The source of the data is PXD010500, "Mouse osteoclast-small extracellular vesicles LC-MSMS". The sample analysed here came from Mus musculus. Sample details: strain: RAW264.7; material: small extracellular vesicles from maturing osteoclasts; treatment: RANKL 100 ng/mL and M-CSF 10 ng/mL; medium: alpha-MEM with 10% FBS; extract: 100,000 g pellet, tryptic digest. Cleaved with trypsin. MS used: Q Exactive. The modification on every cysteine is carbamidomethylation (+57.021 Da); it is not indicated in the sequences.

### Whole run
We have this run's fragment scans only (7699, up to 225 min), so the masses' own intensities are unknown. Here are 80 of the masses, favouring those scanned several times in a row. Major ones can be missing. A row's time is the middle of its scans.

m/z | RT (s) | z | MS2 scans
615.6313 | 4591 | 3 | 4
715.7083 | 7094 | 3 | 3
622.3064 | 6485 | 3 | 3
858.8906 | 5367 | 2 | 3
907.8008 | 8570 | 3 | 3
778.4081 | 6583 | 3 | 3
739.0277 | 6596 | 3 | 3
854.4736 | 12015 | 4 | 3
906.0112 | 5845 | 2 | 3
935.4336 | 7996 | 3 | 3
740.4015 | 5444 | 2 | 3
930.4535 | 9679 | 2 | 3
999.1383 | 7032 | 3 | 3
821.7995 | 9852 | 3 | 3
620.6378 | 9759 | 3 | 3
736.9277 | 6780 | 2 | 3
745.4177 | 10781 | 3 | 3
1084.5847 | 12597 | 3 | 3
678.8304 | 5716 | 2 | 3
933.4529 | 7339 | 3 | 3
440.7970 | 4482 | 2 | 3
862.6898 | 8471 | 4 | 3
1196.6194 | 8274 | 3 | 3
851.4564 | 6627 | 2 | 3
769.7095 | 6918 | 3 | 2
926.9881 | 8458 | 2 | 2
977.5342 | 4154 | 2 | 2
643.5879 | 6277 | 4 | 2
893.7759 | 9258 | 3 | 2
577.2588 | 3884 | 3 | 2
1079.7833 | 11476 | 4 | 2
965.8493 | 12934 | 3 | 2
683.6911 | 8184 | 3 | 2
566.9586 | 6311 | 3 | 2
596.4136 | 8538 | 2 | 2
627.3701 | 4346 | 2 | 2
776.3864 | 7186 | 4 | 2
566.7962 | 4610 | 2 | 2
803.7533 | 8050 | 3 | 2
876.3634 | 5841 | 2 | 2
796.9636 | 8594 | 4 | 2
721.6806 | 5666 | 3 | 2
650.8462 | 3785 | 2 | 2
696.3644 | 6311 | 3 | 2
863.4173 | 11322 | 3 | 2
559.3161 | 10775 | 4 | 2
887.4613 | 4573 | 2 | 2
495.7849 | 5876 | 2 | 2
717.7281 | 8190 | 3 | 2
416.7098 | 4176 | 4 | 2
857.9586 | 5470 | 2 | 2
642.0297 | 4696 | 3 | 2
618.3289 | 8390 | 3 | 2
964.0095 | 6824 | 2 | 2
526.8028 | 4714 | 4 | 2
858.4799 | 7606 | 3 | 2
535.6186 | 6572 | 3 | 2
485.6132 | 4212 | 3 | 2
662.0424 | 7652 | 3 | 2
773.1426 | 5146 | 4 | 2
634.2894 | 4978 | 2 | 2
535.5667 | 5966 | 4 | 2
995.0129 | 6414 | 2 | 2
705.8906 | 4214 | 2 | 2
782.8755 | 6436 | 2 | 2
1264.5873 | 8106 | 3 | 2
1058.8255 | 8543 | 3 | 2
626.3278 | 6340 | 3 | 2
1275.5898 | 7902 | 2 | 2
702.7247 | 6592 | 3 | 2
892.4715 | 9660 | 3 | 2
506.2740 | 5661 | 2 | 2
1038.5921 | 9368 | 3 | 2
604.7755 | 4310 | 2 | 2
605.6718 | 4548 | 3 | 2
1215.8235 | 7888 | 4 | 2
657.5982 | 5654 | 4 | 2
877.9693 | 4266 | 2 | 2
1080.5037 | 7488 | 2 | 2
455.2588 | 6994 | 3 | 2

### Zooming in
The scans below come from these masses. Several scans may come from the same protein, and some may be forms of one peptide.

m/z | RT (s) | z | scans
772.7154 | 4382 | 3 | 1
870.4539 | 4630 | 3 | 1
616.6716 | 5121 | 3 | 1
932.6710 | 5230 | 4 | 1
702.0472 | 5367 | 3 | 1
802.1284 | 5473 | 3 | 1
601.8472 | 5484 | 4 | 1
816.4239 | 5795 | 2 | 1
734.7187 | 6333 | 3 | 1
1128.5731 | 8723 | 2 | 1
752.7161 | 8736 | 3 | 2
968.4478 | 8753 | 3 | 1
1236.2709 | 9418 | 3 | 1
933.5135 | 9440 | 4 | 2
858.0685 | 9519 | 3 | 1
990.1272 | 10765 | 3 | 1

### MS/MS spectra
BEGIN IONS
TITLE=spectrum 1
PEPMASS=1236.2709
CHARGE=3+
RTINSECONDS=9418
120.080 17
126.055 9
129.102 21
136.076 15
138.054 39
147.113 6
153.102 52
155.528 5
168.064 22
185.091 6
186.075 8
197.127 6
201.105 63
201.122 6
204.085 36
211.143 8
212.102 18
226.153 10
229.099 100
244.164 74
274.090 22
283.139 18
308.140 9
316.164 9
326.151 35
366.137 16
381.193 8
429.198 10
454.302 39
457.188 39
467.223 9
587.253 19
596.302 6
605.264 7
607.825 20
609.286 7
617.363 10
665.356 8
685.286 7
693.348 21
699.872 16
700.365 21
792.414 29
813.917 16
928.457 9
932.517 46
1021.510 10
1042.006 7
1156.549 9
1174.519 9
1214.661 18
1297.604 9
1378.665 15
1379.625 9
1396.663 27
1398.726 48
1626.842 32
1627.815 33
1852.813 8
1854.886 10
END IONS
Ions assigned:
147.113  y1 +K
244.164  y2 +P
454.302  y4 +PL
617.363  y5 +Y
932.517  y8 +PFA
1214.661  y11 +PNA
607.825  y11 2+
1398.726  y13 +PS
699.872  y13 2+
1626.842  y15 +PM
813.917  y15 2+
1854.886  y17 +PM
1042.006  y19 2+ +PM
605.264  b8
1297.604  b16
1396.663  b17 +V
129.102  y1-H2O
226.153  y2-H2O
587.253  b8-H2O
1378.665  b17-H2O
212.102  internal-GGP
283.139  internal-PNA
316.164  internal-APF
326.151  internal-PMP
457.188  internal-PMPM
467.223  internal-PSPNA
685.286  internal-PMPMPM
120.080  Imm-F
136.076  Imm-Y
Candidates:
#1 GGGGGFTAPVGGPDGIVPMPMPMPMPSPNAPFAYPLPK | 90%

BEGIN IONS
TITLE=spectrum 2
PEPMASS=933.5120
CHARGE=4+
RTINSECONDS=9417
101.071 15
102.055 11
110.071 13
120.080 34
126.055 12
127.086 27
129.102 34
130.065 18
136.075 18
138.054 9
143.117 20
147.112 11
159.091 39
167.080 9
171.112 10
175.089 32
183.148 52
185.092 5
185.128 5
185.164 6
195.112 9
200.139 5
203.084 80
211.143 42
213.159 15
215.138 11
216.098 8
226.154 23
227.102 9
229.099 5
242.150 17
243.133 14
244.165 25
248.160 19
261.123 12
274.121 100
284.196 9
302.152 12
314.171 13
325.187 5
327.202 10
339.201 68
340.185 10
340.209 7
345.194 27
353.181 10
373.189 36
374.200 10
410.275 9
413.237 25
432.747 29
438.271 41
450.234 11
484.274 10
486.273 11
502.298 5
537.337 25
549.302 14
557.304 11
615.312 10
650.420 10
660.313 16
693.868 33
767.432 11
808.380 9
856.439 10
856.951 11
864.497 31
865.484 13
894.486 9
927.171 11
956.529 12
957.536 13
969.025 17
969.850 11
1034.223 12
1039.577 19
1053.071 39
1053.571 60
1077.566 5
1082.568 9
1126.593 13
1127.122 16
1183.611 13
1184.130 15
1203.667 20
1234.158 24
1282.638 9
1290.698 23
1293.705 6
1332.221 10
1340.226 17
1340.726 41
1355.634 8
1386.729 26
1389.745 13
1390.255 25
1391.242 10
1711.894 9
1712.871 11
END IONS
Ions assigned:
147.112  y1 +K
248.160  y2 +T
660.313  y6
1386.729  y12
693.868  y12 2+
1711.894  y15 +PLD
856.439  y15 2+
969.025  y17 2+ +PK
1053.071  y19 2+ +PA
1126.593  y20 2+ +F
1183.611  y21 2+ +N
1234.158  y22 2+ +T
1290.698  y23 2+ +I
1340.226  y24 2+ +V
1389.745  y25 2+ +V
1039.577  y28 3+ +PLQ
203.084  b2 +AM
274.121  b3 +A
373.189  b4 +V
486.273  b5 +L
615.312  b6 +E
129.102  y1-H2O
175.089  a2
345.194  a4
284.196  internal-AVL
302.152  internal-MAV
327.202  internal-QVV
339.201  internal-PLQ
340.185  internal-LEP
413.237  internal-AVLE
438.271  internal-PLQV
537.337  internal-PLQVV
650.420  internal-PLQVVI
101.071  Imm-Q
102.055  Imm-E
120.080  Imm-F
1053.571  y19 2+ 13C
1340.726  y24 2+ 13C
1390.255  y25 2+ 13C
Candidates:
#1 AMAVLEPLQVVITNFPAPKPLDIRVPNFPADETK | 99%

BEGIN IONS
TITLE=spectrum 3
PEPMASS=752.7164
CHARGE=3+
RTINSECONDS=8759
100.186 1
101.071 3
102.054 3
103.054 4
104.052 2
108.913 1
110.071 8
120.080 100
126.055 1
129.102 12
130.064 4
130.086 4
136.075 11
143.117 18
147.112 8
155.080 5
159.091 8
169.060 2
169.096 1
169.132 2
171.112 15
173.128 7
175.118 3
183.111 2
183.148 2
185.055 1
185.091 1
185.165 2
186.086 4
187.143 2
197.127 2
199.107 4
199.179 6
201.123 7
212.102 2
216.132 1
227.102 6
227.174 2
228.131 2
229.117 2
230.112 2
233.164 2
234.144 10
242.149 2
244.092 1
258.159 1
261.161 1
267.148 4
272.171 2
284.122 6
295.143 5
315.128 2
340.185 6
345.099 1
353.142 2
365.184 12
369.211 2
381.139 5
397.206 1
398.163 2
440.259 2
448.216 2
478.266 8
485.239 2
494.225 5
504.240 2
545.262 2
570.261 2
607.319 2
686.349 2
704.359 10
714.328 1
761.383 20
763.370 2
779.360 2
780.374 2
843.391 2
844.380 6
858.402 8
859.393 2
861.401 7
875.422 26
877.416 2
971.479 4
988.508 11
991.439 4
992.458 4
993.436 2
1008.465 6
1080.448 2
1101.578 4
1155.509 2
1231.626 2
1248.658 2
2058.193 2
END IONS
Ions assigned:
147.112  y1 +K
234.144  y2 +S
365.184  y3 +M
478.266  y4 +I
607.319  y5 +E
704.359  y6 +P
761.383  y7 +G
875.422  y8 +N
988.508  y9 +I
1101.578  y10 +L
1248.658  y11 +F
171.112  b2 +AV
242.149  b3 +A
485.239  b5 +NE
714.328  b8 +TGA
861.401  b9 +F
1008.465  b10 +F
129.102  y1-H2O
130.086  y1-NH3
216.132  y2-H2O
686.349  y6-H2O
858.402  y8-NH3
971.479  y9-NH3
1231.626  y11-NH3
843.391  b9-H2O
844.380  b9-NH3
991.439  b10-NH3
143.117  a2
155.080  internal-GP
186.086  internal-AN
199.107  internal-PE-CO
199.179  internal-LI-CO
212.102  internal-TGA-H2O
227.102  internal-PE
227.174  internal-LI
230.112  internal-TGA
233.164  internal-FL-CO
244.092  internal-NE
261.161  internal-FL
267.148  internal-FF-CO
284.122  internal-GPE
295.143  internal-FF
315.128  internal-ANE
340.185  internal-PEI
397.206  internal-GPEI
398.163  internal-NGPE
102.054  Imm-E
104.052  Imm-M
120.080  Imm-F
Candidates:
#1 AVANETGAFFFLINGPEIMSK | 99%

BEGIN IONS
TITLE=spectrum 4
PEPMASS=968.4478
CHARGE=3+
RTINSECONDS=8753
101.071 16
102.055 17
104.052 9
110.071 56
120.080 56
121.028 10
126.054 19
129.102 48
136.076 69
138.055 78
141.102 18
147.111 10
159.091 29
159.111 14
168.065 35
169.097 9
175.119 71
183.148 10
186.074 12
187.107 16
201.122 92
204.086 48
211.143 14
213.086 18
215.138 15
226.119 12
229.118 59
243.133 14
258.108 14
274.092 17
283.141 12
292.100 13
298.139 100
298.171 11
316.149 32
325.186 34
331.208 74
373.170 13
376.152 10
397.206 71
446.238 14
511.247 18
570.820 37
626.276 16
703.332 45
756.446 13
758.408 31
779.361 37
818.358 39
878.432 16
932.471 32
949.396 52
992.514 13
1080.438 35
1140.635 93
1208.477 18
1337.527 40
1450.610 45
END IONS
Ions assigned:
175.119  y1 +R
331.208  y3 +GV
446.238  y4 +D
703.332  y6 +QE
818.358  y7 +D
949.396  y8 +M
1080.438  y9 +M
1208.477  y10 +Q
1337.527  y11 +E
1450.610  y12 +L
229.118  b2 +DI
316.149  b3 +S
298.139  b3-H2O
397.206  b4-H2O
201.122  a2
141.102  internal-AP-CO
159.111  internal-SV-CO
169.097  internal-AP
183.148  internal-PL-CO
187.107  internal-SV
211.143  internal-PL
215.138  internal-TL
243.133  internal-LE
258.108  internal-EQ
325.186  internal-PLN
511.247  internal-PLNAD
626.276  internal-PLNADD
101.071  Imm-Q
102.055  Imm-E
104.052  Imm-M
Candidates:
#1 DISVAPLNADDQTLLEQMMDQEDGVR | 90%

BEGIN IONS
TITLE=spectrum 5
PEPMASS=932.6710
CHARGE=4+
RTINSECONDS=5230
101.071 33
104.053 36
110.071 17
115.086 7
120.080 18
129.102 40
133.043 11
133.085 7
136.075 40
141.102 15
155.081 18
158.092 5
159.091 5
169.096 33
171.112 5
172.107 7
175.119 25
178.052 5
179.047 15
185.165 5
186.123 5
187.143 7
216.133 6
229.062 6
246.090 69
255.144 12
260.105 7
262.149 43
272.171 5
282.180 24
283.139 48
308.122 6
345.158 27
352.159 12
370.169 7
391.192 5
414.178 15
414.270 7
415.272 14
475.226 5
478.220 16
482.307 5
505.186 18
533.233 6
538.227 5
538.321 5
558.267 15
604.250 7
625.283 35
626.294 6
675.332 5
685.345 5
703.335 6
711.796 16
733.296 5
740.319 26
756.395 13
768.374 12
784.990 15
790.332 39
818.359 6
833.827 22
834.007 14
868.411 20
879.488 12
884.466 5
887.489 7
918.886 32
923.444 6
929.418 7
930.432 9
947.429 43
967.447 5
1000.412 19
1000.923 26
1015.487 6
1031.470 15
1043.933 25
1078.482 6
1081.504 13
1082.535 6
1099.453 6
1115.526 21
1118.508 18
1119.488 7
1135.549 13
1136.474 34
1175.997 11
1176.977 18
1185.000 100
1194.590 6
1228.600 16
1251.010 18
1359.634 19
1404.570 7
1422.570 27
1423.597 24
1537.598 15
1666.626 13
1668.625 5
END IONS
Ions assigned:
175.119  y1 +R
262.149  y2 +S
391.192  y3 +E
478.220  y4 +S
625.283  y5 +F
740.319  y6 +D
868.411  y7 +K
1031.470  y8 +Y
1118.508  y9 +S
1422.570  y12 +GSC
711.796  y12 2+
1537.598  y13 +D
1666.626  y14 +E
833.827  y14 2+
918.886  y16 2+ +GL
1000.412  y17 2+ +Y
1043.933  y18 2+ +S
1136.474  y20 2+ +GQ
1185.000  y21 2+ +P
790.332  y21 3+
834.007  y22 3+ +M
246.090  b2 +MN
345.158  b3 +V
505.186  b4 +C
604.250  b5 +V
947.429  b8 +SKQ
1115.526  b10 +PA
558.267  b10 2+
1228.600  b11 +I
1359.634  b12 +M
158.092  y1-NH3
1404.570  y12-H2O
1099.453  y19-NH3 2+
1175.997  y21-H2O 2+
229.062  b2-NH3
929.418  b8-H2O
930.432  b8-NH3
141.102  internal-PA-CO
155.081  internal-PG
169.096  internal-PA
171.112  internal-GL
216.133  internal-SK
260.105  internal-VC
282.180  internal-PAI
283.139  internal-PGQ
308.122  internal-SYG
370.169  internal-PGQS
414.178  internal-MPGQ
533.233  internal-PGQSY
101.071  Imm-Q
104.053  Imm-M
120.080  Imm-F
133.043  Imm-C(cam)
136.075  Imm-Y
Candidates:
#1 MNVCVSKQPAIMPGQSYGLEDGSCSYKDFSESR | 99%

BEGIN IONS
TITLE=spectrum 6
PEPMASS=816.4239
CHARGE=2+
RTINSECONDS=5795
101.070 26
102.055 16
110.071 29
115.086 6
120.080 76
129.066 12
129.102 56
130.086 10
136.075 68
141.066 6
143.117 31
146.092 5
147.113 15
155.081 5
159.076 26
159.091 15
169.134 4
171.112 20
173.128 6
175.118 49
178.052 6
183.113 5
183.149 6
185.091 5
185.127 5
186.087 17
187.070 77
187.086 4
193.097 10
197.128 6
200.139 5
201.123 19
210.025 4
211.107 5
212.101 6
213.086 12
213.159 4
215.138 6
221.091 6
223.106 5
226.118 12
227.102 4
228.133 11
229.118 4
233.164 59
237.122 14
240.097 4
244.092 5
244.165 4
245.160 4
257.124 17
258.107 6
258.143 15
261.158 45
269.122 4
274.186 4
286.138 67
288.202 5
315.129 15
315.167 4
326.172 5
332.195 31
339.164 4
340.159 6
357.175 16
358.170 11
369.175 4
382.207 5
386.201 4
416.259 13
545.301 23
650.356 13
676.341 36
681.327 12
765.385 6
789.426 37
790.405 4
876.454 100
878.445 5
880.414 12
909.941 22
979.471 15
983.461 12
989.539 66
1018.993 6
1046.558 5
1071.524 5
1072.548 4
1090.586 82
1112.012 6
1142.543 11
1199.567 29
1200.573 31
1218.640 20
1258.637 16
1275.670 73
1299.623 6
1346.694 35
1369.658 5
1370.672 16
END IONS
Ions assigned:
175.118  y1 +R
288.202  y2 +L
416.259  y3 +Q
545.301  y4 +E
676.341  y5 +M
789.426  y6 +L
876.454  y7 +S
989.539  y8 +L
1090.586  y9 +T
1218.640  y10 +Q
1275.670  y11 +G
1346.694  y12 +A
187.070  b2 +GE
286.138  b3 +V
357.175  b4 +A
1258.637  y11-NH3
339.164  b4-H2O
159.076  a2
258.143  a3
129.066  internal-AG
143.117  internal-VA-CO
171.112  internal-VA
173.128  internal-LS-CO
183.113  internal-LS-H2O
186.087  internal-GQ
197.128  internal-TL-H2O
201.123  internal-LS
211.107  internal-EV-H2O
215.138  internal-TL
228.133  internal-VAG
229.118  internal-EV
240.097  internal-EQ-H2O
257.124  internal-AGQ
258.107  internal-EQ
358.170  internal-AGQT
101.070  Imm-Q
102.055  Imm-E
Candidates:
#1 GEVAGQTLSLMEQLR | 99%

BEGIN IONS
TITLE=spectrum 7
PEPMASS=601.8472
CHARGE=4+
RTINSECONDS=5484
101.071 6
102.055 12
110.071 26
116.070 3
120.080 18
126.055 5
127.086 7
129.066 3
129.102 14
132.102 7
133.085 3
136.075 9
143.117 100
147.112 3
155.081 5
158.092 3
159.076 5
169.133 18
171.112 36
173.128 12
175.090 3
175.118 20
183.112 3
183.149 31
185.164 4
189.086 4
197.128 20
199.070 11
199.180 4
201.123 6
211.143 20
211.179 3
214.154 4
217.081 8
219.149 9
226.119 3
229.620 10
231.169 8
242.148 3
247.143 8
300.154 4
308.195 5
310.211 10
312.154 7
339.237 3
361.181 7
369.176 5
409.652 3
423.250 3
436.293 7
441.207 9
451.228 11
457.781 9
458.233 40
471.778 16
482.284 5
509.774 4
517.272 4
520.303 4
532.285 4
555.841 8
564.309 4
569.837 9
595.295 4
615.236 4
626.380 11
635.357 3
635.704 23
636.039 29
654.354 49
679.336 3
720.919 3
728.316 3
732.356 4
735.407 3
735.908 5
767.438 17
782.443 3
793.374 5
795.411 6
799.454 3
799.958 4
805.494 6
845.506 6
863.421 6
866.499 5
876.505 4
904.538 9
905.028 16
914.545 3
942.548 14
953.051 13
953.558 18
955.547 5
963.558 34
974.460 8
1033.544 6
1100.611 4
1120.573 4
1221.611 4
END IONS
Ions assigned:
175.118  y1 +R
361.181  y3 +GE
458.233  y4 +P
229.620  y4 2+
654.354  y6 +PV
767.438  y7 +L
866.499  y8 +V
963.558  y9 +P
482.284  y9 2+
1100.611  y10 +H
735.407  y13 2+ +LQQ
799.454  y14 2+ +K
953.051  y17 2+ +PPL
635.704  y17 3+
171.112  b2 +GL
300.154  b3 +E
158.092  y1-NH3
441.207  y4-NH3
369.176  b4-H2O
143.117  a2
127.086  internal-PG-CO
155.081  internal-PG
169.133  internal-PV-CO
173.128  internal-SL-CO
183.112  internal-SL-H2O
183.149  internal-LP-CO
189.086  internal-ES-CO
197.128  internal-PV
199.070  internal-ES-H2O
201.123  internal-SL
211.143  internal-LP
214.154  internal-LQ-CO
217.081  internal-ES
242.148  internal-LQ
308.195  internal-LPP
310.211  internal-PVL
339.237  internal-PLK
436.293  internal-PPLK
101.071  Imm-Q
102.055  Imm-E
110.071  Imm-H
636.039  y17 3+ 13C
735.908  y13 2+ 13C
799.958  y14 2+ 13C
953.558  y17 2+ 13C
Candidates:
#1 GLESLPPLKLQQHPVLPVPGER | 99%

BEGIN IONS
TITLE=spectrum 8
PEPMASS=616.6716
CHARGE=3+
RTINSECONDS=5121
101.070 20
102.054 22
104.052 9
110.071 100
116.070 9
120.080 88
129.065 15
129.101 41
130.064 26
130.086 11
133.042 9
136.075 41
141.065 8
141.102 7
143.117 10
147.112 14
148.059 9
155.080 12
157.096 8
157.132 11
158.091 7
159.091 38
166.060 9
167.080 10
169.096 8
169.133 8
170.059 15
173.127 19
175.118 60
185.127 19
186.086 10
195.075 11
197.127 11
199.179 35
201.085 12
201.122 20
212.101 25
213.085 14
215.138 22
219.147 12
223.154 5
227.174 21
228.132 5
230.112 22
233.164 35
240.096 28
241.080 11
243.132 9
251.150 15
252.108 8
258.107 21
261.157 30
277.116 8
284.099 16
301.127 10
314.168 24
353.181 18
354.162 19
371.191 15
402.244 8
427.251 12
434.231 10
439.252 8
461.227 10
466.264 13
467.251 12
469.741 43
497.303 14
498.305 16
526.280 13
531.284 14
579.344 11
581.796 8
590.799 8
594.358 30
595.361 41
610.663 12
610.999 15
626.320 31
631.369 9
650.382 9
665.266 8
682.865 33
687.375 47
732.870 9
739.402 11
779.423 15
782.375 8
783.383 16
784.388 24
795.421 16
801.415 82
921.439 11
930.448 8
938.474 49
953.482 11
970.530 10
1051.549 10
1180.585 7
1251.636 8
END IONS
Ions assigned:
175.118  y1 +R
402.244  y3 +QV
531.284  y4 +E
687.375  y6 +GV
801.415  y7 +N
938.474  y8 +H
469.741  y8 2+
1051.549  y9 +I
526.280  y9 2+
1180.585  y10 +E
590.799  y10 2+
1251.636  y11 +A
626.320  y11 2+
682.865  y12 2+ +L
739.402  y13 2+ +I
258.107  b2 +QE
371.191  b3 +L
158.091  y1-NH3
784.388  y7-NH3
921.439  y8-NH3
461.227  y8-NH3 2+
581.796  y10-H2O 2+
240.096  b2-H2O
241.080  b2-NH3
353.181  b3-H2O
354.162  b3-NH3
466.264  b4-H2O
467.251  b4-NH3
579.344  b5-H2O
650.382  b6-H2O
779.423  b7-H2O
101.070  a1
230.112  a2
610.663  p-H2O 3+
610.999  p-NH3 3+
129.101  internal-GV-CO
157.096  internal-GV
157.132  internal-LA-CO
185.127  internal-LA
199.179  internal-LI-CO
201.085  internal-AE
215.138  internal-EL-CO
223.154  internal-IH-CO
227.174  internal-LI
228.132  internal-QV
243.132  internal-EL
251.150  internal-IH
252.108  internal-HN
314.168  internal-LAE
427.251  internal-ILAE
102.054  Imm-E
110.071  Imm-H
Candidates:
#1 QELILAEIHNGVEQVR | 99%

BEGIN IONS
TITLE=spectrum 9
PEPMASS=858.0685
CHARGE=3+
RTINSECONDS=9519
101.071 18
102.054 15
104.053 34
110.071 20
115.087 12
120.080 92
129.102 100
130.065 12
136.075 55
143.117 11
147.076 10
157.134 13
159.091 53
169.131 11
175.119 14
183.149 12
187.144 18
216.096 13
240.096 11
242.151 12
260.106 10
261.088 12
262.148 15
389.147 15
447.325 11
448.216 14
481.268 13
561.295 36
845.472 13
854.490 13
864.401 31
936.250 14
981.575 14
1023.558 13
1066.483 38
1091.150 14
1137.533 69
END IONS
Ions assigned:
175.119  y1 +R
262.148  y2 +S
448.216  y4 +GE
561.295  y5 +I
864.401  y8 +STD
1066.483  y10 +TT
1137.533  y11 +A
261.088  b2 +ME
389.147  b3 +Q
216.096  y4-NH3 2+
101.071  Imm-Q
102.054  Imm-E
104.053  Imm-M
Candidates:
#1 MEQMSLMALADTIATTSTDIGESR | 90%

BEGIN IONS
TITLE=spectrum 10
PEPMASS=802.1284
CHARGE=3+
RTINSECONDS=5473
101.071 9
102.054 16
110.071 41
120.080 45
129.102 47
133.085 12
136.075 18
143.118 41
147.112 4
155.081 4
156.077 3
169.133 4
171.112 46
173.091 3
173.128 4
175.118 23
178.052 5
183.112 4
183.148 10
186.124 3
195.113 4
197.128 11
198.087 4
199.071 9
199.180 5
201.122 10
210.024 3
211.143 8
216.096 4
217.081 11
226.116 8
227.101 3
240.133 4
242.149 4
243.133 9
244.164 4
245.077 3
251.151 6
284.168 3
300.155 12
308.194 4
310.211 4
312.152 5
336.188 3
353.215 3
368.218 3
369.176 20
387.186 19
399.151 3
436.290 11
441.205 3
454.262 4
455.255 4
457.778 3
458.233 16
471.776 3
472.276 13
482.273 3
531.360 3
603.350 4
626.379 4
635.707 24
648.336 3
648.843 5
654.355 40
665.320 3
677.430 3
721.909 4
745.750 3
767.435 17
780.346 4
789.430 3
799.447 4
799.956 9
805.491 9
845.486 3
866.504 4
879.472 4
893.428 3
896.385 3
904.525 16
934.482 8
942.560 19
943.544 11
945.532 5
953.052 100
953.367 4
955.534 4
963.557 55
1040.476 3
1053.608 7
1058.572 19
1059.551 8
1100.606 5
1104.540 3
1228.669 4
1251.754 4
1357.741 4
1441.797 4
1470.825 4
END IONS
The same neutral mass as scan 7, at another charge and at about the same time. The peaks in common include scan 7's y4, y6, y7, y8, y9, y10, y14 2+ and y17 2+.
Ions assigned:
175.118  y1 +R
458.233  y4 +PGE
654.355  y6 +PV
767.435  y7 +L
866.504  y8 +V
963.557  y9 +P
1100.606  y10 +H
1228.669  y11 +Q
799.447  y14 2+ +KLQ
904.525  y16 2+ +PL
953.052  y17 2+ +P
171.112  b2 +GL
300.155  b3 +E
387.186  b4 +S
1441.797  b13
441.205  y4-NH3
369.176  b4-H2O
143.118  a2
155.081  internal-PG
169.133  internal-PV-CO
173.128  internal-SL-CO
183.112  internal-SL-H2O
183.148  internal-LP-CO
195.113  internal-PP
197.128  internal-PV
199.071  internal-ES-H2O
201.122  internal-SL
211.143  internal-LP
217.081  internal-ES
242.149  internal-LQ
243.133  internal-LE
308.194  internal-LPP
310.211  internal-PVL
436.290  internal-PPLK
677.430  internal-PPLKLQ
101.071  Imm-Q
102.054  Imm-E
110.071  Imm-H
Candidates:
#1 GLESLPPLKLQQHPVLPVPGER | 99%

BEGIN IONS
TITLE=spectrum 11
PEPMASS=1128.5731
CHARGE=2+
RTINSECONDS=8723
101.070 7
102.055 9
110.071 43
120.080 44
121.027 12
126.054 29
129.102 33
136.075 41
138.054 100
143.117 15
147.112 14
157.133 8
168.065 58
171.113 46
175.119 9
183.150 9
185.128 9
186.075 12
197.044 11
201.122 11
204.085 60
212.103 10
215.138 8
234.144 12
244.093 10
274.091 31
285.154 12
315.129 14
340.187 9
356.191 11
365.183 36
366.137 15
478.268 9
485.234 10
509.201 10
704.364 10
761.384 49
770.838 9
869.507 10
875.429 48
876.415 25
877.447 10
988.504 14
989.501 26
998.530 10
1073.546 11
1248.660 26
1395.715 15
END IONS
Same neutral mass as scan 3, at another charge. The peaks in common include that scan's y2, y3, y4, y6, y7, y8, y9 and y11.
Ions assigned:
147.112  y1 +K
234.144  y2 +S
365.183  y3 +M
478.268  y4 +I
704.364  y6 +PE
761.384  y7 +G
875.429  y8 +N
988.504  y9 +I
1248.660  y11 +FL
171.113  b2 +AV
356.191  b4 +AN
485.234  b5 +E
129.102  y1-H2O
877.447  y16-H2O 2+
143.117  a2
285.154  internal-VAN
315.129  internal-ANE
340.187  internal-PEI
102.055  Imm-E
120.080  Imm-F
Candidates:
#1 AVANETGAFFFLINGPEIMSK | 99%

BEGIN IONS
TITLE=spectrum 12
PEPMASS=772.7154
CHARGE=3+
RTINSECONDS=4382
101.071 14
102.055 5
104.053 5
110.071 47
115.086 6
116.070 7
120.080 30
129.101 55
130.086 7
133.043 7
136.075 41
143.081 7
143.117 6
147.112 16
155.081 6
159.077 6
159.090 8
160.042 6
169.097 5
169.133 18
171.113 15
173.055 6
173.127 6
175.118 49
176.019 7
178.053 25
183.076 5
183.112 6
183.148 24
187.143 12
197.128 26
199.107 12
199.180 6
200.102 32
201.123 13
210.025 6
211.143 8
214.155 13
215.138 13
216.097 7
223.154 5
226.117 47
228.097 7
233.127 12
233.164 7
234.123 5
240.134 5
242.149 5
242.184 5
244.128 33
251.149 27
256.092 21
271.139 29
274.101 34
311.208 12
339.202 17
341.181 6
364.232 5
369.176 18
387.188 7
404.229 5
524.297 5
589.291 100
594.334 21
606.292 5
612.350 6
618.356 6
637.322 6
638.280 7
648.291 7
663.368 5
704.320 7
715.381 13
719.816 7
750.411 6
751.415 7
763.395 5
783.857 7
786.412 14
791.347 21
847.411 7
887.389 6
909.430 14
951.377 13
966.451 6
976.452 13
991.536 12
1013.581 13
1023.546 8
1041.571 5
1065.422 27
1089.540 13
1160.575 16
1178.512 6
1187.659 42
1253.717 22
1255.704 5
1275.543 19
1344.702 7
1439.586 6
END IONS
Ions assigned:
175.118  y1 +R
589.291  y5
704.320  y6 +D
791.347  y7 +S
951.377  y8 +C
1065.422  y9 +N
1178.512  y10 +L
1275.543  y11 +P
638.280  y11 2+
719.816  y12 2+ +Y
783.857  y13 2+ +K
173.055  b2 +DG
274.101  b3 +T
387.188  b4 +I
637.322  b6 +IH
750.411  b7 +L
1041.571  b9 +KY
763.395  b13 2+
256.092  b3-H2O
369.176  b4-H2O
1023.546  b9-H2O
1013.581  a9
364.232  internal-IIH
102.055  Imm-E
110.071  Imm-H
133.043  Imm-C(cam)
136.075  Imm-Y
Candidates:
#1 DGTIIHLKYPLNCSDPTSER | 99%

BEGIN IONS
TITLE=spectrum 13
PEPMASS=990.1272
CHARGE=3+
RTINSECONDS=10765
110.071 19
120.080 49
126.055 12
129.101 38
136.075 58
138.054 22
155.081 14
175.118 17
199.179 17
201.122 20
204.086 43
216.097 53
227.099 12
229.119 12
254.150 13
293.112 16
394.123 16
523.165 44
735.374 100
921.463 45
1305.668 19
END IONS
Ions assigned:
175.118  y1 +R
735.374  y7
1305.668  y13
394.123  b3 +DDY
523.165  b4 +E
155.081  internal-PG
201.122  internal-LS
229.119  internal-EV
254.150  internal-VPG
293.112  internal-YE
136.075  Imm-Y
Candidates:
#1 DDYEVSCPELDQLVEAALSVPGVYGSR | 60%

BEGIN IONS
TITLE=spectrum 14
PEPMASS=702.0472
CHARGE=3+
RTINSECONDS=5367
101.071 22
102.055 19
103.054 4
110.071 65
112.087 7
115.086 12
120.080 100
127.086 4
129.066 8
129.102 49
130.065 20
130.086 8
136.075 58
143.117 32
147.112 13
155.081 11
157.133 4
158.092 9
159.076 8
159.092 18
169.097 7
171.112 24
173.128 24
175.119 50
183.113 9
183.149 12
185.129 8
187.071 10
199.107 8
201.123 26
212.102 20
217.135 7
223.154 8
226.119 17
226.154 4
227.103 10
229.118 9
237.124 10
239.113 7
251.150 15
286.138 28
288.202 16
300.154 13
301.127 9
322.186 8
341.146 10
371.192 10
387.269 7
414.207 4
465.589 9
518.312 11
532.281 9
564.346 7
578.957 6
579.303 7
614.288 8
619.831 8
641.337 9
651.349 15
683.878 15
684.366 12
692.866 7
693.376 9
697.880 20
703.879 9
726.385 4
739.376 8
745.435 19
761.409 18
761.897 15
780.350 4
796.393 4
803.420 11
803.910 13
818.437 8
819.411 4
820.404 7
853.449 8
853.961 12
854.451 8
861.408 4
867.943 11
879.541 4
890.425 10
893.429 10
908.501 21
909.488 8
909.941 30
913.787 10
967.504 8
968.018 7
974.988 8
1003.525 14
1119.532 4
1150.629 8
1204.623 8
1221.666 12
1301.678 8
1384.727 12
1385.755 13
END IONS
Ions assigned:
175.119  y1 +R
387.269  y3 +LV
518.312  y4 +M
745.435  y6 +NI
908.501  y7 +Y
1150.629  y9 +NK
1221.666  y10 +A
1384.727  y11 +Y
692.866  y11 2+
761.409  y12 2+ +H
853.449  y14 2+ +AL
967.504  y16 2+ +DI
171.112  b2 +VA
286.138  b3 +D
158.092  y1-NH3
251.150  y4-NH3 2+
1204.623  y10-NH3
684.366  y11-NH3 2+
143.117  a2
300.154  internal-ADI
322.186  internal-ALH
371.192  internal-ADIA
110.071  Imm-H
112.087  Imm-R-NH3
136.075  Imm-Y
Candidates:
#1 VADIALHYANKYNIMLVR | 99%

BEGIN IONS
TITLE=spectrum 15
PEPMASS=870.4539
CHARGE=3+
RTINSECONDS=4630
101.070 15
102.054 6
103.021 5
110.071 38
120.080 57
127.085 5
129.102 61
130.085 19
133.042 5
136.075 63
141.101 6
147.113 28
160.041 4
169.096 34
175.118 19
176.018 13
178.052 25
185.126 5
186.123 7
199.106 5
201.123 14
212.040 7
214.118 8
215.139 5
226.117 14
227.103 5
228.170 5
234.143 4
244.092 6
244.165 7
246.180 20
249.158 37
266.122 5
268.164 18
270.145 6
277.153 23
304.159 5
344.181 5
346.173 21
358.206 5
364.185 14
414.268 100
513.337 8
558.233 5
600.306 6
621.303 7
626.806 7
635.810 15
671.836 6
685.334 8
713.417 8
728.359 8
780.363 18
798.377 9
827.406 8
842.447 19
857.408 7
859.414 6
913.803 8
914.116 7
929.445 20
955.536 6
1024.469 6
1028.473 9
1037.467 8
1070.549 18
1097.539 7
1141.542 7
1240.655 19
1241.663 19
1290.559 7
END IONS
Ions assigned:
147.113  y1 +K
246.180  y2 +V
414.268  y4 +PA
513.337  y5 +V
713.417  y7 +AE
842.447  y8 +E
955.536  y9 +I
1070.549  y10 +D
1240.655  y12 +GL
277.153  b2 +LY
364.185  b3 +S
600.306  b5 +VH
728.359  b6 +Q
857.408  b7 +E
1028.473  b9 +GN
635.810  b11 2+ +KN
685.334  b12 2+ +V
129.102  y1-H2O
130.085  y1-NH3
228.170  y2-H2O
346.173  b3-H2O
626.806  b11-H2O 2+
249.158  a2
141.101  internal-PA-CO
169.096  internal-PA
186.123  internal-NV-CO
214.118  internal-NV
266.122  internal-HQ
268.164  internal-VPA
101.070  Imm-Q
102.054  Imm-E
110.071  Imm-H
136.075  Imm-Y
1241.663  y12 13C
Candidates:
#1 LYSVHQEGNKNVGLDIEAEVPAVK | 99%

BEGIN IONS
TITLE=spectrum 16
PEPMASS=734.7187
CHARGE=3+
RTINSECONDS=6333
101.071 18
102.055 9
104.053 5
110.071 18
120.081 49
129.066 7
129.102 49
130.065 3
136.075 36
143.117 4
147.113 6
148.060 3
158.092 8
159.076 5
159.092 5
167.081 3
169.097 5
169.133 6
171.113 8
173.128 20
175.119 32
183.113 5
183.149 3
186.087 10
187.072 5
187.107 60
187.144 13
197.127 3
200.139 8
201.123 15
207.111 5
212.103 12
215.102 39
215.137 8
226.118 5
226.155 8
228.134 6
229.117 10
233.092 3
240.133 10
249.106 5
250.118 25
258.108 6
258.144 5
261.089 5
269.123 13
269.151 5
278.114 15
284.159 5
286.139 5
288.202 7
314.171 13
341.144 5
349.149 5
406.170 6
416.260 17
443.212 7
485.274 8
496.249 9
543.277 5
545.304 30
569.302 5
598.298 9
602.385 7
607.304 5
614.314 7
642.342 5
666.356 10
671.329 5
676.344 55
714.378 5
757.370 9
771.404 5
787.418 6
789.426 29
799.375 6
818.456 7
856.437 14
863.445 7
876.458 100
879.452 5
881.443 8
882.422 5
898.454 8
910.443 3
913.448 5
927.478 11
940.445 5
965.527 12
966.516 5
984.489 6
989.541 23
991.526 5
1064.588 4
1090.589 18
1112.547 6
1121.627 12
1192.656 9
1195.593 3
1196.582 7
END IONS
Against scan 6, this peptide measures about 570.30 Da heavier. Shared peaks include scan 6's y2, y3, y4, y5, y6, y7, y8 and y9. Shifted by that mass: scan 6's b2 to 757.370 (b7 here), b3 to 856.437 (b8 here), b4 to 927.478 (b9 here).
Ions assigned:
175.119  y1 +R
288.202  y2 +L
416.260  y3 +Q
545.304  y4 +E
676.344  y5 +M
789.426  y6 +L
876.458  y7 +S
989.541  y8 +L
1090.589  y9 +T
215.102  b2 +DV
314.171  b3 +V
443.212  b4 +E
757.370  b7 +KGE
856.437  b8 +V
927.478  b9 +A
984.489  b10 +G
1112.547  b11 +Q
607.304  b12 2+ +T
158.092  y1-NH3
714.378  y13-H2O 2+
910.443  b9-NH3
1195.593  b12-H2O
1196.582  b12-NH3
598.298  b12-H2O 2+
187.107  a2
129.066  internal-AG
143.117  internal-VA-CO
159.076  internal-GE-CO
171.113  internal-VA
173.128  internal-LS-CO
183.113  internal-LS-H2O
186.087  internal-GQ
187.072  internal-GE
187.144  internal-TL-CO
197.127  internal-TL-H2O
201.123  internal-LS
215.137  internal-TL
228.134  internal-VAG
229.117  internal-VE
233.092  internal-ME-CO
240.133  internal-EK-H2O
258.108  internal-EQ
258.144  internal-EK
261.089  internal-ME
286.139  internal-GEV
101.071  Imm-Q
102.055  Imm-E
104.053  Imm-M
Candidates:
#1 DVVEKGEVAGQTLSLMEQLR | 99%

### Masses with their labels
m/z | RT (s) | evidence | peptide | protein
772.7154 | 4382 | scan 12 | DGTIIHLKYPLNCSDPTSER | Ptpn6
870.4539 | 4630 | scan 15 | LYSVHQEGNKNVGLDIEAEVPAVK | Cct8
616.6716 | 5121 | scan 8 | QELILAEIHNGVEQVR | Aimp1
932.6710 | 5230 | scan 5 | MNVCVSKQPAIMPGQSYGLEDGSCSYKDFSESR | Hnrnpl
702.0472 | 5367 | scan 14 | VADIALHYANKYNIMLVR | Cct8
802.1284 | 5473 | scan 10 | GLESLPPLKLQQHPVLPVPGER | Mars1
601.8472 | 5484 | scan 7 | GLESLPPLKLQQHPVLPVPGER | Mars1
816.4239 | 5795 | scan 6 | GEVAGQTLSLMEQLR | Qars1
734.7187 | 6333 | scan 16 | DVVEKGEVAGQTLSLMEQLR | Qars1
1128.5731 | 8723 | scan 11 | AVANETGAFFFLINGPEIMSK | Vcp
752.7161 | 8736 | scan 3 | AVANETGAFFFLINGPEIMSK | Vcp
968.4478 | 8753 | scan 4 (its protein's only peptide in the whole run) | DISVAPLNADDQTLLEQMMDQEDGVR | Xpr1 (rests on one peptide)
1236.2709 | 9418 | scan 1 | GGGGGFTAPVGGPDGIVPMPMPMPMPSPNAPFAYPLPK | Ist1
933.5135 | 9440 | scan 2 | AMAVLEPLQVVITNFPAPKPLDIRVPNFPADETK | Qars1
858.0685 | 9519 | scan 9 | MEQMSLMALADTIATTSTDIGESR | Dmxl1
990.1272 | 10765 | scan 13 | DDYEVSCPELDQLVEAALSVPGVYGSR (uncertain) | Galk1, if the peptide is right

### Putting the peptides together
- Scans 2, 6 and 16: 3 peptides of Glutamine--tRNA ligase (Qars1, Q8BML9). These scans cover residues 206-225 and 568-601 of its 775 residues.
- Scans 14 and 15: 2 peptides of T-complex protein 1 subunit theta (Cct8, P42932). These scans cover residues 297-314 and 467-490 of its 548 residues.